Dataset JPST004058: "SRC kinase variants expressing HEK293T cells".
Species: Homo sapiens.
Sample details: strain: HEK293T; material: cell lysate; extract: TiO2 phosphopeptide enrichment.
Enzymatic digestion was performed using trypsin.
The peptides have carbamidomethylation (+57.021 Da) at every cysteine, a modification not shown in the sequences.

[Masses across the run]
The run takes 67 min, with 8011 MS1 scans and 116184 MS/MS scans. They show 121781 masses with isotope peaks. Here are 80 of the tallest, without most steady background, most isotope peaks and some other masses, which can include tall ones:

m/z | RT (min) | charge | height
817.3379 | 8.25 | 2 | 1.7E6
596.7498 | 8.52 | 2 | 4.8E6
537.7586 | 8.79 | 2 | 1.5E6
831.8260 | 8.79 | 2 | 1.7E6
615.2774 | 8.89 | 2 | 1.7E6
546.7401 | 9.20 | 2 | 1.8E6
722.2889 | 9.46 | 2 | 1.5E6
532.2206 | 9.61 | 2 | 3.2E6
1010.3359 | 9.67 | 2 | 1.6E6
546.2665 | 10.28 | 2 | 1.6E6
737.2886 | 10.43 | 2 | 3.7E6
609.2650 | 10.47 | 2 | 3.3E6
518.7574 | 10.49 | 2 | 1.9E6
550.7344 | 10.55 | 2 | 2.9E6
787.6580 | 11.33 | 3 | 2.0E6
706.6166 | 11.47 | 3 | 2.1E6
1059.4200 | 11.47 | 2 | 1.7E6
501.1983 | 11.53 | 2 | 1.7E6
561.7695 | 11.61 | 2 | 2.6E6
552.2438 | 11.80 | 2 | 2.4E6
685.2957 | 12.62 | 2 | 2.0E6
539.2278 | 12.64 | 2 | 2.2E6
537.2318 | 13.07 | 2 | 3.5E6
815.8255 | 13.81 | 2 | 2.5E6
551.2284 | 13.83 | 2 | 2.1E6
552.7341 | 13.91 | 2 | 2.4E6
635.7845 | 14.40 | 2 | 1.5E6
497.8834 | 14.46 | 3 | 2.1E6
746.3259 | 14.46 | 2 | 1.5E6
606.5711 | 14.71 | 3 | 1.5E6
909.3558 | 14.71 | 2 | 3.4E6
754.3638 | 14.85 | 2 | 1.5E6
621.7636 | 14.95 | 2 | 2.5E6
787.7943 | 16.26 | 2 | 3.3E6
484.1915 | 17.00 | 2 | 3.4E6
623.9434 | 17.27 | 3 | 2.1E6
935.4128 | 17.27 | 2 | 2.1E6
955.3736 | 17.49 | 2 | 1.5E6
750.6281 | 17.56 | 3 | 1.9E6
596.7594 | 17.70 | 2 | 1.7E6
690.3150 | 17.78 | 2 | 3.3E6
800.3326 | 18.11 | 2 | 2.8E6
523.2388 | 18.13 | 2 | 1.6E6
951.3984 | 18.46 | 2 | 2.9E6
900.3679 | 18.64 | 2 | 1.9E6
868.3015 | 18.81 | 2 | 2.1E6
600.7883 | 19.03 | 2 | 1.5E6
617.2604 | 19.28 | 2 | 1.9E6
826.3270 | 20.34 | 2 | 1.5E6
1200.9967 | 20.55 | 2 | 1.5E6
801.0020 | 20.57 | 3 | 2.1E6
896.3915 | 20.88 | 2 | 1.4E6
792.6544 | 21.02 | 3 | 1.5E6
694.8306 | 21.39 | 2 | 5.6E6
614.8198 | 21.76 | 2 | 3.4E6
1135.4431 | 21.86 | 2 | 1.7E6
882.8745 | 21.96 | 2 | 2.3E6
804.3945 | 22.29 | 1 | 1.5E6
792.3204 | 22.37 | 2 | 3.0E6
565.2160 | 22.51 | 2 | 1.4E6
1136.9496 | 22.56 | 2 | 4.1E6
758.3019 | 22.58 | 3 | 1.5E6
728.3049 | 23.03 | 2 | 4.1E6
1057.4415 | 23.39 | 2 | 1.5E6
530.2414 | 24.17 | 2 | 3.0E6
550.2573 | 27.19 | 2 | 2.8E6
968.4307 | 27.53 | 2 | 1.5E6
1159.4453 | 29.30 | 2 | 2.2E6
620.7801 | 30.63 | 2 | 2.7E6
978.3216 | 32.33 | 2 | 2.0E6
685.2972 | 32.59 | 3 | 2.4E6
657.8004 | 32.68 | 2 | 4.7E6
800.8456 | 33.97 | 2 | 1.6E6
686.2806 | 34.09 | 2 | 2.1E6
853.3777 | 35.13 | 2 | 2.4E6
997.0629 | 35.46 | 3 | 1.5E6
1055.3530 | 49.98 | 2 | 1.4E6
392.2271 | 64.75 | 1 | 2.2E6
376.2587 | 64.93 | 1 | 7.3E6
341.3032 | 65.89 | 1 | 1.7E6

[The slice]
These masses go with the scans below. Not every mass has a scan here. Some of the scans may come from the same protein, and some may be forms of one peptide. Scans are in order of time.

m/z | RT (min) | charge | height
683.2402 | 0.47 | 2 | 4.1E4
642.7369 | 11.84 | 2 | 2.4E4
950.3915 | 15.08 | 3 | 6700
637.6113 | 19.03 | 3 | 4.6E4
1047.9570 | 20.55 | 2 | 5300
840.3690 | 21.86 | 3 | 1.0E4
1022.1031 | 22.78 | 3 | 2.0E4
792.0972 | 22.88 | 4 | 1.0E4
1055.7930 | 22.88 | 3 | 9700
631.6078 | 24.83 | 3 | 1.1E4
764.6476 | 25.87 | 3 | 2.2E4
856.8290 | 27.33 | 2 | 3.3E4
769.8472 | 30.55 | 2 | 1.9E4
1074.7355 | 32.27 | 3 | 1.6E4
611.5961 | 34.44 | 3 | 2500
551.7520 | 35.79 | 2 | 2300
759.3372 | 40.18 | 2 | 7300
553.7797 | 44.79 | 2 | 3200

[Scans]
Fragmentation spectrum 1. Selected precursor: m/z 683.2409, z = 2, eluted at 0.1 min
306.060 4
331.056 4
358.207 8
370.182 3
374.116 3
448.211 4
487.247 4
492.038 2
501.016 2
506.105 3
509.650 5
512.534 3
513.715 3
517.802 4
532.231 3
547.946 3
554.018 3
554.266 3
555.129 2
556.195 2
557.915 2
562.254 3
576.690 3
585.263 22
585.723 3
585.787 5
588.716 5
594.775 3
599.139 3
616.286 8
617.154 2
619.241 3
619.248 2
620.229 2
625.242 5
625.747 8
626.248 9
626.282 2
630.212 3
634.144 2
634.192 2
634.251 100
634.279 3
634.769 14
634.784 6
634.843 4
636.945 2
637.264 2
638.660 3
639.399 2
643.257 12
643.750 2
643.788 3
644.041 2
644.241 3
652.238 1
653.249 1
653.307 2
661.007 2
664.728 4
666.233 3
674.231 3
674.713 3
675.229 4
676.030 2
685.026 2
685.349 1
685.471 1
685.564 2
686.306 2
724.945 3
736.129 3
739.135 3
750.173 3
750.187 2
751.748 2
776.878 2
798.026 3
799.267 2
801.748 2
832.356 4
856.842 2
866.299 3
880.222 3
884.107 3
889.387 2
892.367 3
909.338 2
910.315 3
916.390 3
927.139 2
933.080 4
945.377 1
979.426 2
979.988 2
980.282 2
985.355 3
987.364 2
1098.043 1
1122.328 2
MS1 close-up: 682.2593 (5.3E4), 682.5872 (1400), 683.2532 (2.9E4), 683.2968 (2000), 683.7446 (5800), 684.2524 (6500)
Peptide candidates:
* RGS(ph)SS(ph)DEEGGPK, 65%
* RGSS(ph)S(ph)DEEGGPK, 25%
* RGS(ph)S(ph)SDEEGGPK, 10%
Protein: A-kinase anchor protein 12 (AKAP12, Q02952)
Ion assignments for the leading candidate: 358.207: y4; 487.247: y5; 616.286: y6; 985.355: y9; 576.690: y10 2+; 750.187: b6; 1122.328: b10; 556.195: y11-H3PO4 2+; 370.182: b4-H3PO4; 617.154: b5-H2O; 634.251: p-H3PO4 2+; 674.231: p-H2O 2+; 674.713: p-NH3 2+

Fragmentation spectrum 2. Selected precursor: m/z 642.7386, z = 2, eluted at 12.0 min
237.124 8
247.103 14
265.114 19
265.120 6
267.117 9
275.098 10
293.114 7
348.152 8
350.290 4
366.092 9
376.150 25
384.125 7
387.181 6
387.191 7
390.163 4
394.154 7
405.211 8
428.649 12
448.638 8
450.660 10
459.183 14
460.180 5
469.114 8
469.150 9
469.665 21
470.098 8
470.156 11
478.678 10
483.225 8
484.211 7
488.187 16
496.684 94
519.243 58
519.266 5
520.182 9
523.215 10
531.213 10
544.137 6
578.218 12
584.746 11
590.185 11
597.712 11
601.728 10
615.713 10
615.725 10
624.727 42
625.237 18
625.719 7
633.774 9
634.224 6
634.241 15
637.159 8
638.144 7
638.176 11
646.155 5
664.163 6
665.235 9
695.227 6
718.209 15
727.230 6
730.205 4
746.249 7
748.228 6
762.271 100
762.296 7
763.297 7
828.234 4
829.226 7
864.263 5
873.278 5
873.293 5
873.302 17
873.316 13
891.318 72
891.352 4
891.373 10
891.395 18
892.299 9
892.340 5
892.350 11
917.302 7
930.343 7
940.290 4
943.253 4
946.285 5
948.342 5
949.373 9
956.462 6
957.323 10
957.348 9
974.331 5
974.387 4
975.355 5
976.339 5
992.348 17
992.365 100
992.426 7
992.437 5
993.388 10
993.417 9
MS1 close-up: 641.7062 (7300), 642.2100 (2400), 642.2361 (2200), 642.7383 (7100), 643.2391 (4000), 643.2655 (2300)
Peptide candidates:
* EYTEY(ph)NEEK, 99%
Protein: STAM-binding protein (STAMBP, O95630)
Ion assignments: 519.243: y4; 762.271: y5; 891.318: y6; 992.365: y7; 496.684: y7 2+; 578.218: y8 2+; 293.114: b2; 387.191: y3-H2O; 873.302: y6-H2O; 376.150: b3-H2O; 748.228: b5-H2O; 265.120: a2; 634.224: p-NH3 2+

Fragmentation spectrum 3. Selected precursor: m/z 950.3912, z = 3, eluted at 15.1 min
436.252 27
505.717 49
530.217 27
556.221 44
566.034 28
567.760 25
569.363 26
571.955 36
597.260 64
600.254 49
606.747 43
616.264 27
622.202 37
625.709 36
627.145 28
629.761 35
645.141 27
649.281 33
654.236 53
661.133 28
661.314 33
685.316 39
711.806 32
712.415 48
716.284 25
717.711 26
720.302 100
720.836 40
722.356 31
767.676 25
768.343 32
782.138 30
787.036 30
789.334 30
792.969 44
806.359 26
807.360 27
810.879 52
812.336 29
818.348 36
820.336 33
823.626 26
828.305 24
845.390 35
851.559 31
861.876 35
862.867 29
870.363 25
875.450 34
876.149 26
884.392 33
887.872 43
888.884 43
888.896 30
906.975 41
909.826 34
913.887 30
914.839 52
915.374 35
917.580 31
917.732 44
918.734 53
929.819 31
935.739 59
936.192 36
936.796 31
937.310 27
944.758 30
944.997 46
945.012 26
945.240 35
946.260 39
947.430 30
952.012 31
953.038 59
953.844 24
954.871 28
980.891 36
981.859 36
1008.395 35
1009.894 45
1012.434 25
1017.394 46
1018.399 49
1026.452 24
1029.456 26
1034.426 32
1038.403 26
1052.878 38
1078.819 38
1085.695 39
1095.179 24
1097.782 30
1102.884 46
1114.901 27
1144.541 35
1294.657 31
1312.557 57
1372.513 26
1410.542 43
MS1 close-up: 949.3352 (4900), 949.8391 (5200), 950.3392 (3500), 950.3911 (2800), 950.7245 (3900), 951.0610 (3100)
Peptide candidates:
* RGGGDEESGEHTQVPADSPDS(ph)QEEQK, 35%
* RGGGDEESGEHTQVPADS(ph)PDSQEEQK, 25%
Protein: A-kinase anchor protein 12 (AKAP12, Q02952), if the peptide is right
Ion assignments for the leading candidate: 661.314: y5; 828.305: y6; 1410.542: y12; 556.221: b11 2+; 606.747: b12 2+; 720.302: b14 2+; 861.876: b17 2+; 1029.456: y9-H3PO4; 1312.557: y12-H3PO4; 711.806: b14-NH3 2+; 917.732: p-H3PO4 3+

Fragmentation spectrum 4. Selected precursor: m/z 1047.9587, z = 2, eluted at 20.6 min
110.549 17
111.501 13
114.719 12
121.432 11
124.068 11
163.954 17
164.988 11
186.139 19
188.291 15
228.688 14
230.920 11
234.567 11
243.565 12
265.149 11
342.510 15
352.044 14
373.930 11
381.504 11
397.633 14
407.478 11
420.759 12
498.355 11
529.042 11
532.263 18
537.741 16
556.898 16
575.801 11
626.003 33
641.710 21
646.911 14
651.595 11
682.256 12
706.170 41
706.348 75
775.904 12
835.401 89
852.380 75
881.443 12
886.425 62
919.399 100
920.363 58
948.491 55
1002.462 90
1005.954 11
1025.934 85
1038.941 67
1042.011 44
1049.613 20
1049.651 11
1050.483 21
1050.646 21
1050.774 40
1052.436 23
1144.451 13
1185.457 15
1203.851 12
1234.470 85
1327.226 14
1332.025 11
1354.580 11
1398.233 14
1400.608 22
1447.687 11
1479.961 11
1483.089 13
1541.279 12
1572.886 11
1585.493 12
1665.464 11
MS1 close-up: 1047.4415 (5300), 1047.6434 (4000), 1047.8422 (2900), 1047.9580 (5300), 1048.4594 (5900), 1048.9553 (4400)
Peptide candidates:
* TGVHHYS(ph)GNNIELGTACGK, 80%
* TGVHHY(ph)SGNNIELGTACGK, 5%
Protein: Large ribosomal subunit protein eL30 (RPL30, P62888)
Ion assignments for the leading candidate: 706.348: y7; 835.401: y8; 948.491: y9; 1400.608: y13; 919.399: y16 2+; 532.263: b5; 1038.941: p-H2O 2+

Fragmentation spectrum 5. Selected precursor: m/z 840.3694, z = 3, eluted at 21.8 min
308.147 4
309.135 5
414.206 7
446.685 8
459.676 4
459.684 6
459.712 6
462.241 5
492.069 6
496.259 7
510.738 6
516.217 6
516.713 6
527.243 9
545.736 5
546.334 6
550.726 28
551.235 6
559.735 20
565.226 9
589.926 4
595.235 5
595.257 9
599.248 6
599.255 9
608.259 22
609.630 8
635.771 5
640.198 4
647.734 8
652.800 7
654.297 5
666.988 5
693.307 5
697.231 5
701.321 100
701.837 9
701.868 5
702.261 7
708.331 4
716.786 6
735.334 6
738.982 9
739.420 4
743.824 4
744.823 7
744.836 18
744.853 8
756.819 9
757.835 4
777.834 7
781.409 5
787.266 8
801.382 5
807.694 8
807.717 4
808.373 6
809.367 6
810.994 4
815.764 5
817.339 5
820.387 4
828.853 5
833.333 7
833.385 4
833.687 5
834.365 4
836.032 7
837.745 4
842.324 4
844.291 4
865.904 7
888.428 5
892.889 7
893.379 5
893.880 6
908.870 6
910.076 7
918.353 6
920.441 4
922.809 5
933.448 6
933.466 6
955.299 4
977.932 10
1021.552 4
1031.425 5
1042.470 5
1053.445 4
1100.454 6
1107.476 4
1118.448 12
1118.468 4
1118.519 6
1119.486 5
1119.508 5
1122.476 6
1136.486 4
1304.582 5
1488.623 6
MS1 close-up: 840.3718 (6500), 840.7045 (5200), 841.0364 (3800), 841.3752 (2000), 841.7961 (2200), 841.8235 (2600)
Peptide candidates:
* REQS(ph)HAEISPPAESGQAVEECK, 99%
Protein: A-kinase anchor protein 12 (AKAP12, Q02952)
Ion assignments: 565.226: y4; 735.334: y6; 1136.486: y10; 1304.582: y12; 652.800: y12 2+; 701.321: y13 2+; 744.836: y14 2+; 801.382: y15 2+; 865.904: y16 2+; 1053.445: y19 2+; 414.206: b3; 918.353: b7; 459.676: b7 2+; 1031.425: b8; 516.217: b8 2+; 1118.468: b9; 559.735: b9 2+; 608.259: b10 2+; 756.819: b13 2+; 828.853: b15 2+; 892.889: b16 2+; 977.932: b18 2+; 1042.470: b19 2+; 595.257: y11-H2O 2+; 933.448: b8-H3PO4; 1100.454: b9-H2O; 510.738: b9-H3PO4 2+; 550.726: b9-H2O 2+; 599.255: b10-H2O 2+; 807.717: p-H3PO4 3+; 834.365: p-H2O 3+

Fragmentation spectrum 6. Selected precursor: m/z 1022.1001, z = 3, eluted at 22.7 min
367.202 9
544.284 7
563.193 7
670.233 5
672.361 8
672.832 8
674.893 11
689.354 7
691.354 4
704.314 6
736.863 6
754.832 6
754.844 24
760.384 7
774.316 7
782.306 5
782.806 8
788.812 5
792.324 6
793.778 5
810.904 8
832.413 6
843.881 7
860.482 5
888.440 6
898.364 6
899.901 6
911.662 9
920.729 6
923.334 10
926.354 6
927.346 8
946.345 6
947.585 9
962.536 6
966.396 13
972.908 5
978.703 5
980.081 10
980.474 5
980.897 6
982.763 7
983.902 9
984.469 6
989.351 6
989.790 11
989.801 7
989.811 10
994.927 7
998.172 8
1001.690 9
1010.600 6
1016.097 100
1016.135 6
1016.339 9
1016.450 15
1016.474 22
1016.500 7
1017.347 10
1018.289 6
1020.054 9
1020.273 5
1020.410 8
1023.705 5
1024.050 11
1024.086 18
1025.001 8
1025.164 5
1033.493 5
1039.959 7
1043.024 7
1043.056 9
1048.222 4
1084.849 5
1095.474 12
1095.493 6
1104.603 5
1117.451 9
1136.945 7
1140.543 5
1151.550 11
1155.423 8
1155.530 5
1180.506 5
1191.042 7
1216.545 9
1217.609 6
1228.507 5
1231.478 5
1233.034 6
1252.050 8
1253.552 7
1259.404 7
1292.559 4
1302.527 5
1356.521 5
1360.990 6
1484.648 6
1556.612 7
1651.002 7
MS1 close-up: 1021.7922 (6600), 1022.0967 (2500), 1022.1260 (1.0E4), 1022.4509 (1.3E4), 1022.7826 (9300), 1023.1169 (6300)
Peptide candidates:
* EQS(ph)HAEISPPAESGQAVEECKEEGEEK, 60%
Protein: A-kinase anchor protein 12 (AKAP12, Q02952), if the peptide is right
Ion assignments: 1095.474: y20 2+; 1216.545: y22 2+; 1252.050: y23 2+; 1356.521: b12; 899.901: b17 2+; 774.316: y13-NH3 2+; 994.927: y18-NH3 2+; 1020.410: b19-NH3 2+; 1228.507: b22-H2O 2+; 1016.097: p-H2O 3+

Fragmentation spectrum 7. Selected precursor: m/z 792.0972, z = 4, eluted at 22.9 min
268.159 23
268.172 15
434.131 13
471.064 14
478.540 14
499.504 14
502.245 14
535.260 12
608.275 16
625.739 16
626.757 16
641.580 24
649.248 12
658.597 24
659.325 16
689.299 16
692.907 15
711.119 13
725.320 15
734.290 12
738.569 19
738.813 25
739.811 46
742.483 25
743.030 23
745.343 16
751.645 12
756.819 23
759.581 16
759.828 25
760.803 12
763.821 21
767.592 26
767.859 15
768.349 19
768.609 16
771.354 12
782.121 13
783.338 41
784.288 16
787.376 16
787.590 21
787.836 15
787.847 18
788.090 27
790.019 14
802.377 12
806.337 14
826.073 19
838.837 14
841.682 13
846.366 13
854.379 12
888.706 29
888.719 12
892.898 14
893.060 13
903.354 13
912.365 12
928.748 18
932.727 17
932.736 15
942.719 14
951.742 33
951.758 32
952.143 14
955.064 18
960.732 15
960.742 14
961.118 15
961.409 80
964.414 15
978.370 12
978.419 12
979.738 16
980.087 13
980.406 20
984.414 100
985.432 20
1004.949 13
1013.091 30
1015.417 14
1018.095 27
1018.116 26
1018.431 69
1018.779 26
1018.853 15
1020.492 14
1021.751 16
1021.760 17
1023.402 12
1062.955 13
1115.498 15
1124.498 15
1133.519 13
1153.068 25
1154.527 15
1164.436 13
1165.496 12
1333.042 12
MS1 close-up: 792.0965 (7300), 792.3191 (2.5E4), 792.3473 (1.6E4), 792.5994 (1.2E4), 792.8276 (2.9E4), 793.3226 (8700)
Peptide candidates:
* LTASEQAHPQEPAESAHEPRLS(ph)AEY(ph)EK, 90%
Protein: A-kinase anchor protein 12 (AKAP12, Q02952)
Ion assignments: 626.757: y9 2+; 838.837: y13 2+; 903.354: y14 2+; 658.597: y16 3+; 888.706: y22 3+; 960.732: y24 3+; 984.414: y25 3+; 1018.095: y26 3+; 763.821: y26 4+; 502.245: b5; 745.343: b14 2+; 892.898: b17 2+; 1154.527: y9-H3PO4; 854.379: y14-H3PO4 2+; 978.419: y16-H2O 2+; 1115.498: y19-H3PO4 2+; 767.592: p-H3PO4 4+; 787.590: p-H2O 4+; 787.836: p-NH3 4+; 787.847: p-H2O 4+ M+1; 788.090: p-NH3 4+ M+1; 1018.431: y26 3+ M+1

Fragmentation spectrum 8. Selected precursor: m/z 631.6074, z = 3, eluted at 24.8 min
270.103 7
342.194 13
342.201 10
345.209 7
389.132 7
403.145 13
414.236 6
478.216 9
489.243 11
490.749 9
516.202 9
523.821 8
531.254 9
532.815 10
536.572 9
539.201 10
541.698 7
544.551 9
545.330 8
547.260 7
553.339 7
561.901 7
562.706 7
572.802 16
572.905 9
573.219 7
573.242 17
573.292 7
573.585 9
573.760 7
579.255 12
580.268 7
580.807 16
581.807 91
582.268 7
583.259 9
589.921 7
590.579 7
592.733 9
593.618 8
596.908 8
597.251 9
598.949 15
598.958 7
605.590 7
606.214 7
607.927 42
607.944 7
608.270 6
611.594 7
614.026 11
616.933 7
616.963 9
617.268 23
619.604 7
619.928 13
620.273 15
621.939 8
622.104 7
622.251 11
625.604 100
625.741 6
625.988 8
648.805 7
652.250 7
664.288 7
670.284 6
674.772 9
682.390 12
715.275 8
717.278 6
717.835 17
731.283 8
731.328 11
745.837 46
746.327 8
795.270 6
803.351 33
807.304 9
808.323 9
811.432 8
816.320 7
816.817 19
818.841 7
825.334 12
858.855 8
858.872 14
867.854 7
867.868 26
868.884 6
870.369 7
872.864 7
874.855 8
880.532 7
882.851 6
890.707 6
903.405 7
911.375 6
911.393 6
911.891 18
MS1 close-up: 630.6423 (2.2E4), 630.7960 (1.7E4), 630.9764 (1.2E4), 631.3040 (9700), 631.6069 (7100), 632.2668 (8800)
Peptide candidates:
* SAESPTSPVTS(ph)ETGSTFK, 30%
* SAESPTSPVTSET(ph)GSTFK, 25%
* SAESPTSPVT(ph)SETGSTFK, 15%
* SAESPTSPVTSETGS(ph)TFK, 15%
Protein: A-kinase anchor protein 12 (AKAP12, Q02952)
Ion assignments for the leading candidate: 617.268: y11 2+; 803.351: y15 2+; 867.868: y16 2+; 573.242: b6; 608.270: y11-H2O 2+; 858.872: y16-H2O 2+; 270.103: b3-H2O; 598.949: p-H3PO4 3+; 625.604: p-H2O 3+

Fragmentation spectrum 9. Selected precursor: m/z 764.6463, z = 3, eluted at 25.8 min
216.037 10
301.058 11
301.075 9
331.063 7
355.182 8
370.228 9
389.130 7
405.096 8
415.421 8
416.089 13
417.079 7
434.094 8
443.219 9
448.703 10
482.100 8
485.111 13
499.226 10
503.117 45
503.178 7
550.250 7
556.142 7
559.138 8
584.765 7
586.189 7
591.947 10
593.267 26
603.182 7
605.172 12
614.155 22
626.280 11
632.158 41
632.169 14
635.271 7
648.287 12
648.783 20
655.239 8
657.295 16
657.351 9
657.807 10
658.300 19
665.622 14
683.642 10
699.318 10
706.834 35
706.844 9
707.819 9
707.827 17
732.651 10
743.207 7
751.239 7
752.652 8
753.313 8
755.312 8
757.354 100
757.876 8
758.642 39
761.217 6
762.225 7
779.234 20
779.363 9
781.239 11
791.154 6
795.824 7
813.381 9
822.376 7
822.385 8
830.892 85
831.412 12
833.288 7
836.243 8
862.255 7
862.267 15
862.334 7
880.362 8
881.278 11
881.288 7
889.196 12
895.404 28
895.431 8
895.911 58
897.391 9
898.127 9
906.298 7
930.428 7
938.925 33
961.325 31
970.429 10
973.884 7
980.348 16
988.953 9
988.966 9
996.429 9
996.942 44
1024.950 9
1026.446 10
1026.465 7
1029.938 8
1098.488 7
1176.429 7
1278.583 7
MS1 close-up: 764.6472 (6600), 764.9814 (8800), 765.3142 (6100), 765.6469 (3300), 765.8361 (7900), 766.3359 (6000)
Peptide candidates:
* Y(ph)GDSEFTVQSTTGHCVHMR, 99%
Protein: Heterogeneous nuclear ribonucleoprotein F (HNRNPF, P52597)
Ion assignments: 443.219: y3; 448.703: y7 2+; 499.226: y8 2+; 1098.488: y9; 593.267: y10 2+; 657.295: y11 2+; 706.834: y12 2+; 757.354: y13 2+; 830.892: y14 2+; 895.404: y15 2+; 938.925: y16 2+; 996.429: y17 2+; 1024.950: y18 2+; 301.058: b2; 416.089: b3; 503.117: b4; 632.158: b5; 779.234: b6; 795.824: b14 2+; 648.287: y11-H2O 2+; 648.783: y11-NH3 2+; 822.376: y14-NH3 2+; 930.428: y16-NH3 2+; 485.111: b4-H2O; 614.155: b5-H2O; 761.217: b6-H2O; 862.267: b7-H2O; 961.325: b8-H2O; 1176.429: b10-H2O; 751.239: a6; 758.642: p-H2O 3+; 389.130: int(GDSE); 895.911: y15 2+ M+1

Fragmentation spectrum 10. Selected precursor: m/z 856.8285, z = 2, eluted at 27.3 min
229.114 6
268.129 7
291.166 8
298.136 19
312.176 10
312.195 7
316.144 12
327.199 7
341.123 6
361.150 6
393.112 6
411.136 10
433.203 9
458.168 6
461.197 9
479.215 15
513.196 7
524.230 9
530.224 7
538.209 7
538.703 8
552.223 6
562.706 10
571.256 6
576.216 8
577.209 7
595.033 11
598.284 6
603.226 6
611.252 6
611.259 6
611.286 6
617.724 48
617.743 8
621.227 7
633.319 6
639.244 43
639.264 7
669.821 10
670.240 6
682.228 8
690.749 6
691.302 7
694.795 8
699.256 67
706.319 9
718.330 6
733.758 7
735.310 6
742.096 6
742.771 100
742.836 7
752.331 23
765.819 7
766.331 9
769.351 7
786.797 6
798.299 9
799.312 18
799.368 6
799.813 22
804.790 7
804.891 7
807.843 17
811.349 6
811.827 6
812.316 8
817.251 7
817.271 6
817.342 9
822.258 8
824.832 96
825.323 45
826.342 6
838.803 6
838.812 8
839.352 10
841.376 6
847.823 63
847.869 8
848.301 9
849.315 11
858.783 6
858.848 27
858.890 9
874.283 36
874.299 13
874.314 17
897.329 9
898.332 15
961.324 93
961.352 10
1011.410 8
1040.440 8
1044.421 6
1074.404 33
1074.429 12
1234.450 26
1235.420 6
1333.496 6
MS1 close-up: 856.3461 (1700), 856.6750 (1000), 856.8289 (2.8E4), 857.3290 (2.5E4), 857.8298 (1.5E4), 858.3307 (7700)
Peptide candidates:
* DLSYCLSGM(ox)Y(ph)DHR, 99%
Protein: Heterogeneous nuclear ribonucleoprotein F (HNRNPF, P52597)
Ion assignments: 312.176: y2; 670.240: y4; 817.271: y5; 874.299: y6; 961.324: y7; 1074.404: y8; 1234.450: y9; 617.724: y9 2+; 699.256: y10 2+; 742.771: y11 2+; 799.312: y12 2+; 479.215: b4; 639.244: b5; 752.331: b6; 839.352: b7; 897.329: y7-CH4SO; 1333.496: y10-CH4SO; 690.749: y10-NH3 2+; 733.758: y11-H2O 2+; 298.136: b3-H2O; 621.227: b5-H2O; 611.252: a5; 807.843: p-H3PO4 2+; 824.832: p-CH4SO 2+; 847.823: p-H2O 2+; 411.136: int(SYC); 799.813: y12 2+ M+1

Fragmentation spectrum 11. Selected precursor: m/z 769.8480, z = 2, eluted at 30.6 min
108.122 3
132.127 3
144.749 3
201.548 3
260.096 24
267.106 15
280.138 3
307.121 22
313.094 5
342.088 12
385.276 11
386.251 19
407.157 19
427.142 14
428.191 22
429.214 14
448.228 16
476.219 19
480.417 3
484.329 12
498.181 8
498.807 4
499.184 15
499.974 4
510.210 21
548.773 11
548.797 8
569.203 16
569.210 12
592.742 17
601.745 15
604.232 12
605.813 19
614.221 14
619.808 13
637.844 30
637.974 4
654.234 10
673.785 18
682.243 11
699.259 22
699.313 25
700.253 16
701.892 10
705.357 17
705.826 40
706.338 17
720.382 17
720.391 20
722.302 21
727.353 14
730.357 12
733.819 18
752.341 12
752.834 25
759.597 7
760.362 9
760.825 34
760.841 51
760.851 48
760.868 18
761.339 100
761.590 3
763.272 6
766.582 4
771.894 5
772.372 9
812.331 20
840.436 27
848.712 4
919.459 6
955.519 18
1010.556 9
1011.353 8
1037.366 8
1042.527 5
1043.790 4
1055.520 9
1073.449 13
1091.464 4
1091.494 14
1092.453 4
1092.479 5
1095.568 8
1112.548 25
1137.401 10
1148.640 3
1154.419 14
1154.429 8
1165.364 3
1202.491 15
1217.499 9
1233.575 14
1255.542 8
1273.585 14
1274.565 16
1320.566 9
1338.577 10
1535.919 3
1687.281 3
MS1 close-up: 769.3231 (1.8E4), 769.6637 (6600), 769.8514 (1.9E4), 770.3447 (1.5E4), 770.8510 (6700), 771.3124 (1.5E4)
Peptide candidates:
* EHCASNIY(ph)VPIR, 99%
Protein: Actin-related protein 5 (ACTR5, Q9H9F9)
Ion assignments: 484.329: y4; 727.353: y5; 840.436: y6; 1112.548: y9; 267.106: b2; 427.142: b3; 498.181: b4; 699.259: b6; 812.331: b7; 1154.429: b9; 1255.542: y10-NH3; 1037.366: b8-H2O; 1137.401: b9-NH3; 569.210: b9-NH3 2+; 673.785: b11-H2O 2+; 760.841: p-H2O 2+; 761.339: p-NH3 2+

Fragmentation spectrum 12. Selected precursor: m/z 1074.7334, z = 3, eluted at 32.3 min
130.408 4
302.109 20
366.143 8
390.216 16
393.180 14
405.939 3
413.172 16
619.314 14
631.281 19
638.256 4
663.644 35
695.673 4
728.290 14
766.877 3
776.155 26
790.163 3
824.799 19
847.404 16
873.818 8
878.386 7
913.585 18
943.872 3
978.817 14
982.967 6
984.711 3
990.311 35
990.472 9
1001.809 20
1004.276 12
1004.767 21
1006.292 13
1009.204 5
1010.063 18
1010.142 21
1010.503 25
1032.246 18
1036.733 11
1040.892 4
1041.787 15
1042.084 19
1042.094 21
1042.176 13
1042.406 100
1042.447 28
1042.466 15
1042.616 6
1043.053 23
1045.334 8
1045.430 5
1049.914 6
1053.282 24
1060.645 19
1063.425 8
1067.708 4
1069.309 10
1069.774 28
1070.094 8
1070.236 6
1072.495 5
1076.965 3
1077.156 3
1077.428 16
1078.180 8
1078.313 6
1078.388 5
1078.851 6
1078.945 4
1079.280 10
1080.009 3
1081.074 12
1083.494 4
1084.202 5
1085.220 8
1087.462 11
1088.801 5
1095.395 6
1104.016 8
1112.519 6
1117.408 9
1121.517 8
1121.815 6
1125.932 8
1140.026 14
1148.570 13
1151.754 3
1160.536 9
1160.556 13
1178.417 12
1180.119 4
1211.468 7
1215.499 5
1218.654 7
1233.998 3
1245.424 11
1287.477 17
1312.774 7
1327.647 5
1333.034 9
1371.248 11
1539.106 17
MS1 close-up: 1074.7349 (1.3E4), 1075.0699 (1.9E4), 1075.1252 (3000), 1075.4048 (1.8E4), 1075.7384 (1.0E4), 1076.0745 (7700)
Peptide candidates: no confident match

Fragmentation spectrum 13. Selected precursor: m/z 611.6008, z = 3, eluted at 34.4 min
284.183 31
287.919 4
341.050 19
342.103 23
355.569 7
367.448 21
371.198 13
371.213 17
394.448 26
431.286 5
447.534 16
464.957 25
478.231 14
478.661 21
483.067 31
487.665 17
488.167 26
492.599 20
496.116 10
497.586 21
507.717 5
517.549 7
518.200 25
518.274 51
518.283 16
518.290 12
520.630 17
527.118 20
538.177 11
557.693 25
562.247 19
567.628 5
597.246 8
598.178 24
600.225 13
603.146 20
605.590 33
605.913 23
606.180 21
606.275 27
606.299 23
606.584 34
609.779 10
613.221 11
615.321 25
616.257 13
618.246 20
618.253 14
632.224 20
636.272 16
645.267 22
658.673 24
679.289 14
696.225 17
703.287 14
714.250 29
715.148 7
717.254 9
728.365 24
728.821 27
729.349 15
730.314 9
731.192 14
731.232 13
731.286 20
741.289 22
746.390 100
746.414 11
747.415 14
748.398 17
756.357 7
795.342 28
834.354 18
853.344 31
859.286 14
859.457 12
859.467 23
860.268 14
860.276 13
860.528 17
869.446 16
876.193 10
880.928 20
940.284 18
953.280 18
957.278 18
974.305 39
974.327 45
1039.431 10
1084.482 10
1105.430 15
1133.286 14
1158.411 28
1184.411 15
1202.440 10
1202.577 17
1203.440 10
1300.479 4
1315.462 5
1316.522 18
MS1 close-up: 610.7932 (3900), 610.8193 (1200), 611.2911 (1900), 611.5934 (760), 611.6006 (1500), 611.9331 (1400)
Peptide candidates:
* KDDEENY(ph)LDLFSHK, 95%
Protein: KH domain-containing, RNA-binding, signal transduction-associated protein 1 (KHDRBS1, Q07666)
Ion assignments: 371.198: y3; 518.274: y4; 746.390: y6; 859.467: y7; 795.342: y12 2+; 731.286: b6; 974.305: b7; 487.665: b7 2+; 1202.440: b9; 728.365: y6-H2O; 729.349: y6-NH3; 1084.482: y8-H2O; 728.821: y11-H2O 2+; 600.225: b5-NH3; 714.250: b6-NH3; 957.278: b7-NH3; 478.661: b7-H2O 2+; 1184.411: b9-H2O; 605.590: p-H2O 3+; 605.913: p-NH3 3+; 488.167: int(DEEN); 1203.440: b9 M+1

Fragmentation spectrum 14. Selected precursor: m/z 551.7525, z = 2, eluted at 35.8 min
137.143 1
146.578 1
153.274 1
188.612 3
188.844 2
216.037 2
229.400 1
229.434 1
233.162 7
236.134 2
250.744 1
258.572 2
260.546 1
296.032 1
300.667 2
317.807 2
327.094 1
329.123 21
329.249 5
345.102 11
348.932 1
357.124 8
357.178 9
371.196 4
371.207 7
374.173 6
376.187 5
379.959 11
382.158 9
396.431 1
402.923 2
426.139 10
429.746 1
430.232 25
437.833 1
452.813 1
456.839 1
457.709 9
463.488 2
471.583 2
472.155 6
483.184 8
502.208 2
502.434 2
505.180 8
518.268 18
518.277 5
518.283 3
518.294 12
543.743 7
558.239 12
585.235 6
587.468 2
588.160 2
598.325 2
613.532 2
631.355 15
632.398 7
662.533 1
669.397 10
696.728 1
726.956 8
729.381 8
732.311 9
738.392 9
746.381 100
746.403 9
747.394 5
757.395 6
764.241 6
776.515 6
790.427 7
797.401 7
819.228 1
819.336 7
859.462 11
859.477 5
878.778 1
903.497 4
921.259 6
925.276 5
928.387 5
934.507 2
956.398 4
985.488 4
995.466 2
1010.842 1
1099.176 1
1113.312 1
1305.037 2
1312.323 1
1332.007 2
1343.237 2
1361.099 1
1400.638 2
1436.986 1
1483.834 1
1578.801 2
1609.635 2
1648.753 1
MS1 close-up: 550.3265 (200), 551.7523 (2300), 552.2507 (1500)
Compared with scan 13, this peptide measures about 730.29 Da lighter. The peaks in common include scan 13's y3, y4, y6 and y7. Moved by the same mass: scan 13's b9 to 472.155 (b3 here).
Peptide candidates:
* Y(ph)LDLFSHK, 99%
Protein: KH domain-containing, RNA-binding, signal transduction-associated protein 1 (KHDRBS1, Q07666)
Ion assignments: 371.207: y3; 518.277: y4; 631.355: y5; 746.381: y6; 859.462: y7; 430.232: y7 2+; 357.124: b2; 472.155: b3; 585.235: b4; 732.311: b5; 819.336: b6; 956.398: b7; 329.123: a2; 376.187: int(DLF)

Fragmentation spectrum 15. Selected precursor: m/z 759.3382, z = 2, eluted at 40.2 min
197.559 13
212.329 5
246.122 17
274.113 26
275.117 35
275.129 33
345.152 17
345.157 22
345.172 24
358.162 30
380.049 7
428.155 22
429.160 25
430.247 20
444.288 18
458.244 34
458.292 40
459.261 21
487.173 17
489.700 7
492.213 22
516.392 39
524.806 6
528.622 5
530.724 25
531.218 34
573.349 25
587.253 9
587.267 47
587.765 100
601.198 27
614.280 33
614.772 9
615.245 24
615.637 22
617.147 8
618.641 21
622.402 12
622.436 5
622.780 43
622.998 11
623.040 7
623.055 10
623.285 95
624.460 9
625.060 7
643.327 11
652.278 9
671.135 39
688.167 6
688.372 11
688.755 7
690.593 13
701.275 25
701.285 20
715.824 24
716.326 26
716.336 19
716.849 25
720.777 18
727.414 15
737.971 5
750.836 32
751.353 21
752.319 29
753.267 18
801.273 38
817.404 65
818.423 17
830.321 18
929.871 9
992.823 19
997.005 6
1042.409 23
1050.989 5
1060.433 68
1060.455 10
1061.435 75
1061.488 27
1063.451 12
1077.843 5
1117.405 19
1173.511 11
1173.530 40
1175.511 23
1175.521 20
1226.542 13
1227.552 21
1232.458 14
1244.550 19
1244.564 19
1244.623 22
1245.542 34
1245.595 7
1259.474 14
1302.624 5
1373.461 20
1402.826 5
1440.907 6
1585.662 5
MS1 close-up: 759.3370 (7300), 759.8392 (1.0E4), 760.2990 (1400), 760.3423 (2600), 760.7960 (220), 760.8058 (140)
Peptide candidates:
* SWALY(ph)EDEGVIR, 99%
Protein: NCK-interacting protein with SH3 domain (NCKIPSD, Q9NZQ3)
Ion assignments: 444.288: y4; 688.372: y6; 817.404: y7; 1060.433: y8; 530.724: y8 2+; 1173.511: y9; 587.267: y9 2+; 1244.550: y10; 622.780: y10 2+; 715.824: y11 2+; 345.157: b3; 458.244: b4; 701.275: b5; 830.321: b6; 1042.409: y8-H2O; 1226.542: y10-H2O; 1227.552: y10-NH3; 614.280: y10-NH3 2+; 246.122: a2; 430.247: a4; 750.836: p-NH3 2+; 601.198: int(LY(ph)ED); 716.326: y11 2+ M+1; 1061.435: y8 M+1

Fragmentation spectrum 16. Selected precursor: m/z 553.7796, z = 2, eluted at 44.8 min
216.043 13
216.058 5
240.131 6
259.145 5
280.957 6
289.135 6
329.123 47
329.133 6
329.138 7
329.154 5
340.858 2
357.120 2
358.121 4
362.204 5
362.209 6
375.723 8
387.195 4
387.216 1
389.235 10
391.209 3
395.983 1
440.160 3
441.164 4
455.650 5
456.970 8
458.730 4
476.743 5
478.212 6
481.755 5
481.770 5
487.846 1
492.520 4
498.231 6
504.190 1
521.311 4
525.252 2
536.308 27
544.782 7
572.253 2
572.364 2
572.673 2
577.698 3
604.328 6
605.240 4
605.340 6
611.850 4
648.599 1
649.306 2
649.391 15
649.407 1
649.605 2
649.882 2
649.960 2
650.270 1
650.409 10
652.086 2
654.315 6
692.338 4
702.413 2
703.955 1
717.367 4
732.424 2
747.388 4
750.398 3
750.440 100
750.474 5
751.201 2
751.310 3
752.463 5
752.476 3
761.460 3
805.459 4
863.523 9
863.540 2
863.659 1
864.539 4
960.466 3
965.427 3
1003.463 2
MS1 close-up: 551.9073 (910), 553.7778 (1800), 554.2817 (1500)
Peptide candidates:
* Y(ph)ITLFIEK, 99%
Protein: STAM-binding protein (STAMBP, O95630)
Ion assignments: 389.235: y3; 536.308: y4; 649.391: y5; 750.440: y6; 375.723: y6 2+; 863.523: y7; 357.120: b2; 732.424: y6-H2O; 440.160: b3-H2O; 216.043: a1; 329.123: a2; 362.209: int(TLF)

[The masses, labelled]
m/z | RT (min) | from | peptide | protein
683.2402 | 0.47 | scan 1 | RGS(ph)SS(ph)DEEGGPK (site uncertain) | AKAP12
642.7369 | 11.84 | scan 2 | EYTEY(ph)NEEK | STAMBP
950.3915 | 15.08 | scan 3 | RGGGDEESGEHTQVPADSPDS(ph)QEEQK (only a guess) | AKAP12, if the peptide is right
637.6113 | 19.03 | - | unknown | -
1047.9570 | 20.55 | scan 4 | TGVHHYS(ph)GNNIELGTACGK (site uncertain) | RPL30
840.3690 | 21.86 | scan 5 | REQS(ph)HAEISPPAESGQAVEECK | AKAP12
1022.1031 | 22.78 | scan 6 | EQS(ph)HAEISPPAESGQAVEECKEEGEEK (uncertain) | AKAP12, if the peptide is right
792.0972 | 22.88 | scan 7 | LTASEQAHPQEPAESAHEPRLS(ph)AEY(ph)EK | AKAP12
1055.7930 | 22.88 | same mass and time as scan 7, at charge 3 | LTASEQAHPQEPAESAHEPRLS(ph)AEY(ph)EK | AKAP12
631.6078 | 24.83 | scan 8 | SAESPTSPVTS(ph)ETGSTFK (site uncertain) | AKAP12
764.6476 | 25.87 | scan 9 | Y(ph)GDSEFTVQSTTGHCVHMR | HNRNPF
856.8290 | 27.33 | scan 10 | DLSYCLSGM(ox)Y(ph)DHR | HNRNPF
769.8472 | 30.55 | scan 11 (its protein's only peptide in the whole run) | EHCASNIY(ph)VPIR | ACTR5 (rests on one peptide)
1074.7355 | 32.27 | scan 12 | unknown | -
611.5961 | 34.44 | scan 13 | KDDEENY(ph)LDLFSHK | KHDRBS1
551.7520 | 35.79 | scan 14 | Y(ph)LDLFSHK | KHDRBS1
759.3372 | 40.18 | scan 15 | SWALY(ph)EDEGVIR | NCKIPSD
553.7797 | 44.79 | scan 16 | Y(ph)ITLFIEK | STAMBP

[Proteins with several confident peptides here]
- Scans 1, 5, 7 and 8: 4 peptides of A-kinase anchor protein 12 (AKAP12, Q02952). These scans cover residues 245-266, 280-297, 350-376 and 694-705 of its 1782 residues. Scans 3 and 6 may belong here too.
- Scans 2 and 16: 2 peptides of STAM-binding protein (STAMBP, O95630). These scans cover residues 66-73 and 117-125 of its 424 residues.
- Scans 9 and 10: 2 peptides of Heterogeneous nuclear ribonucleoprotein F (HNRNPF, P52597). These scans cover residues 263-294 of its 415 residues.
- Scans 13 and 14: 2 peptides of KH domain-containing, RNA-binding, signal transduction-associated protein 1 (KHDRBS1, Q07666). These scans cover residues 139-152 of its 443 residues.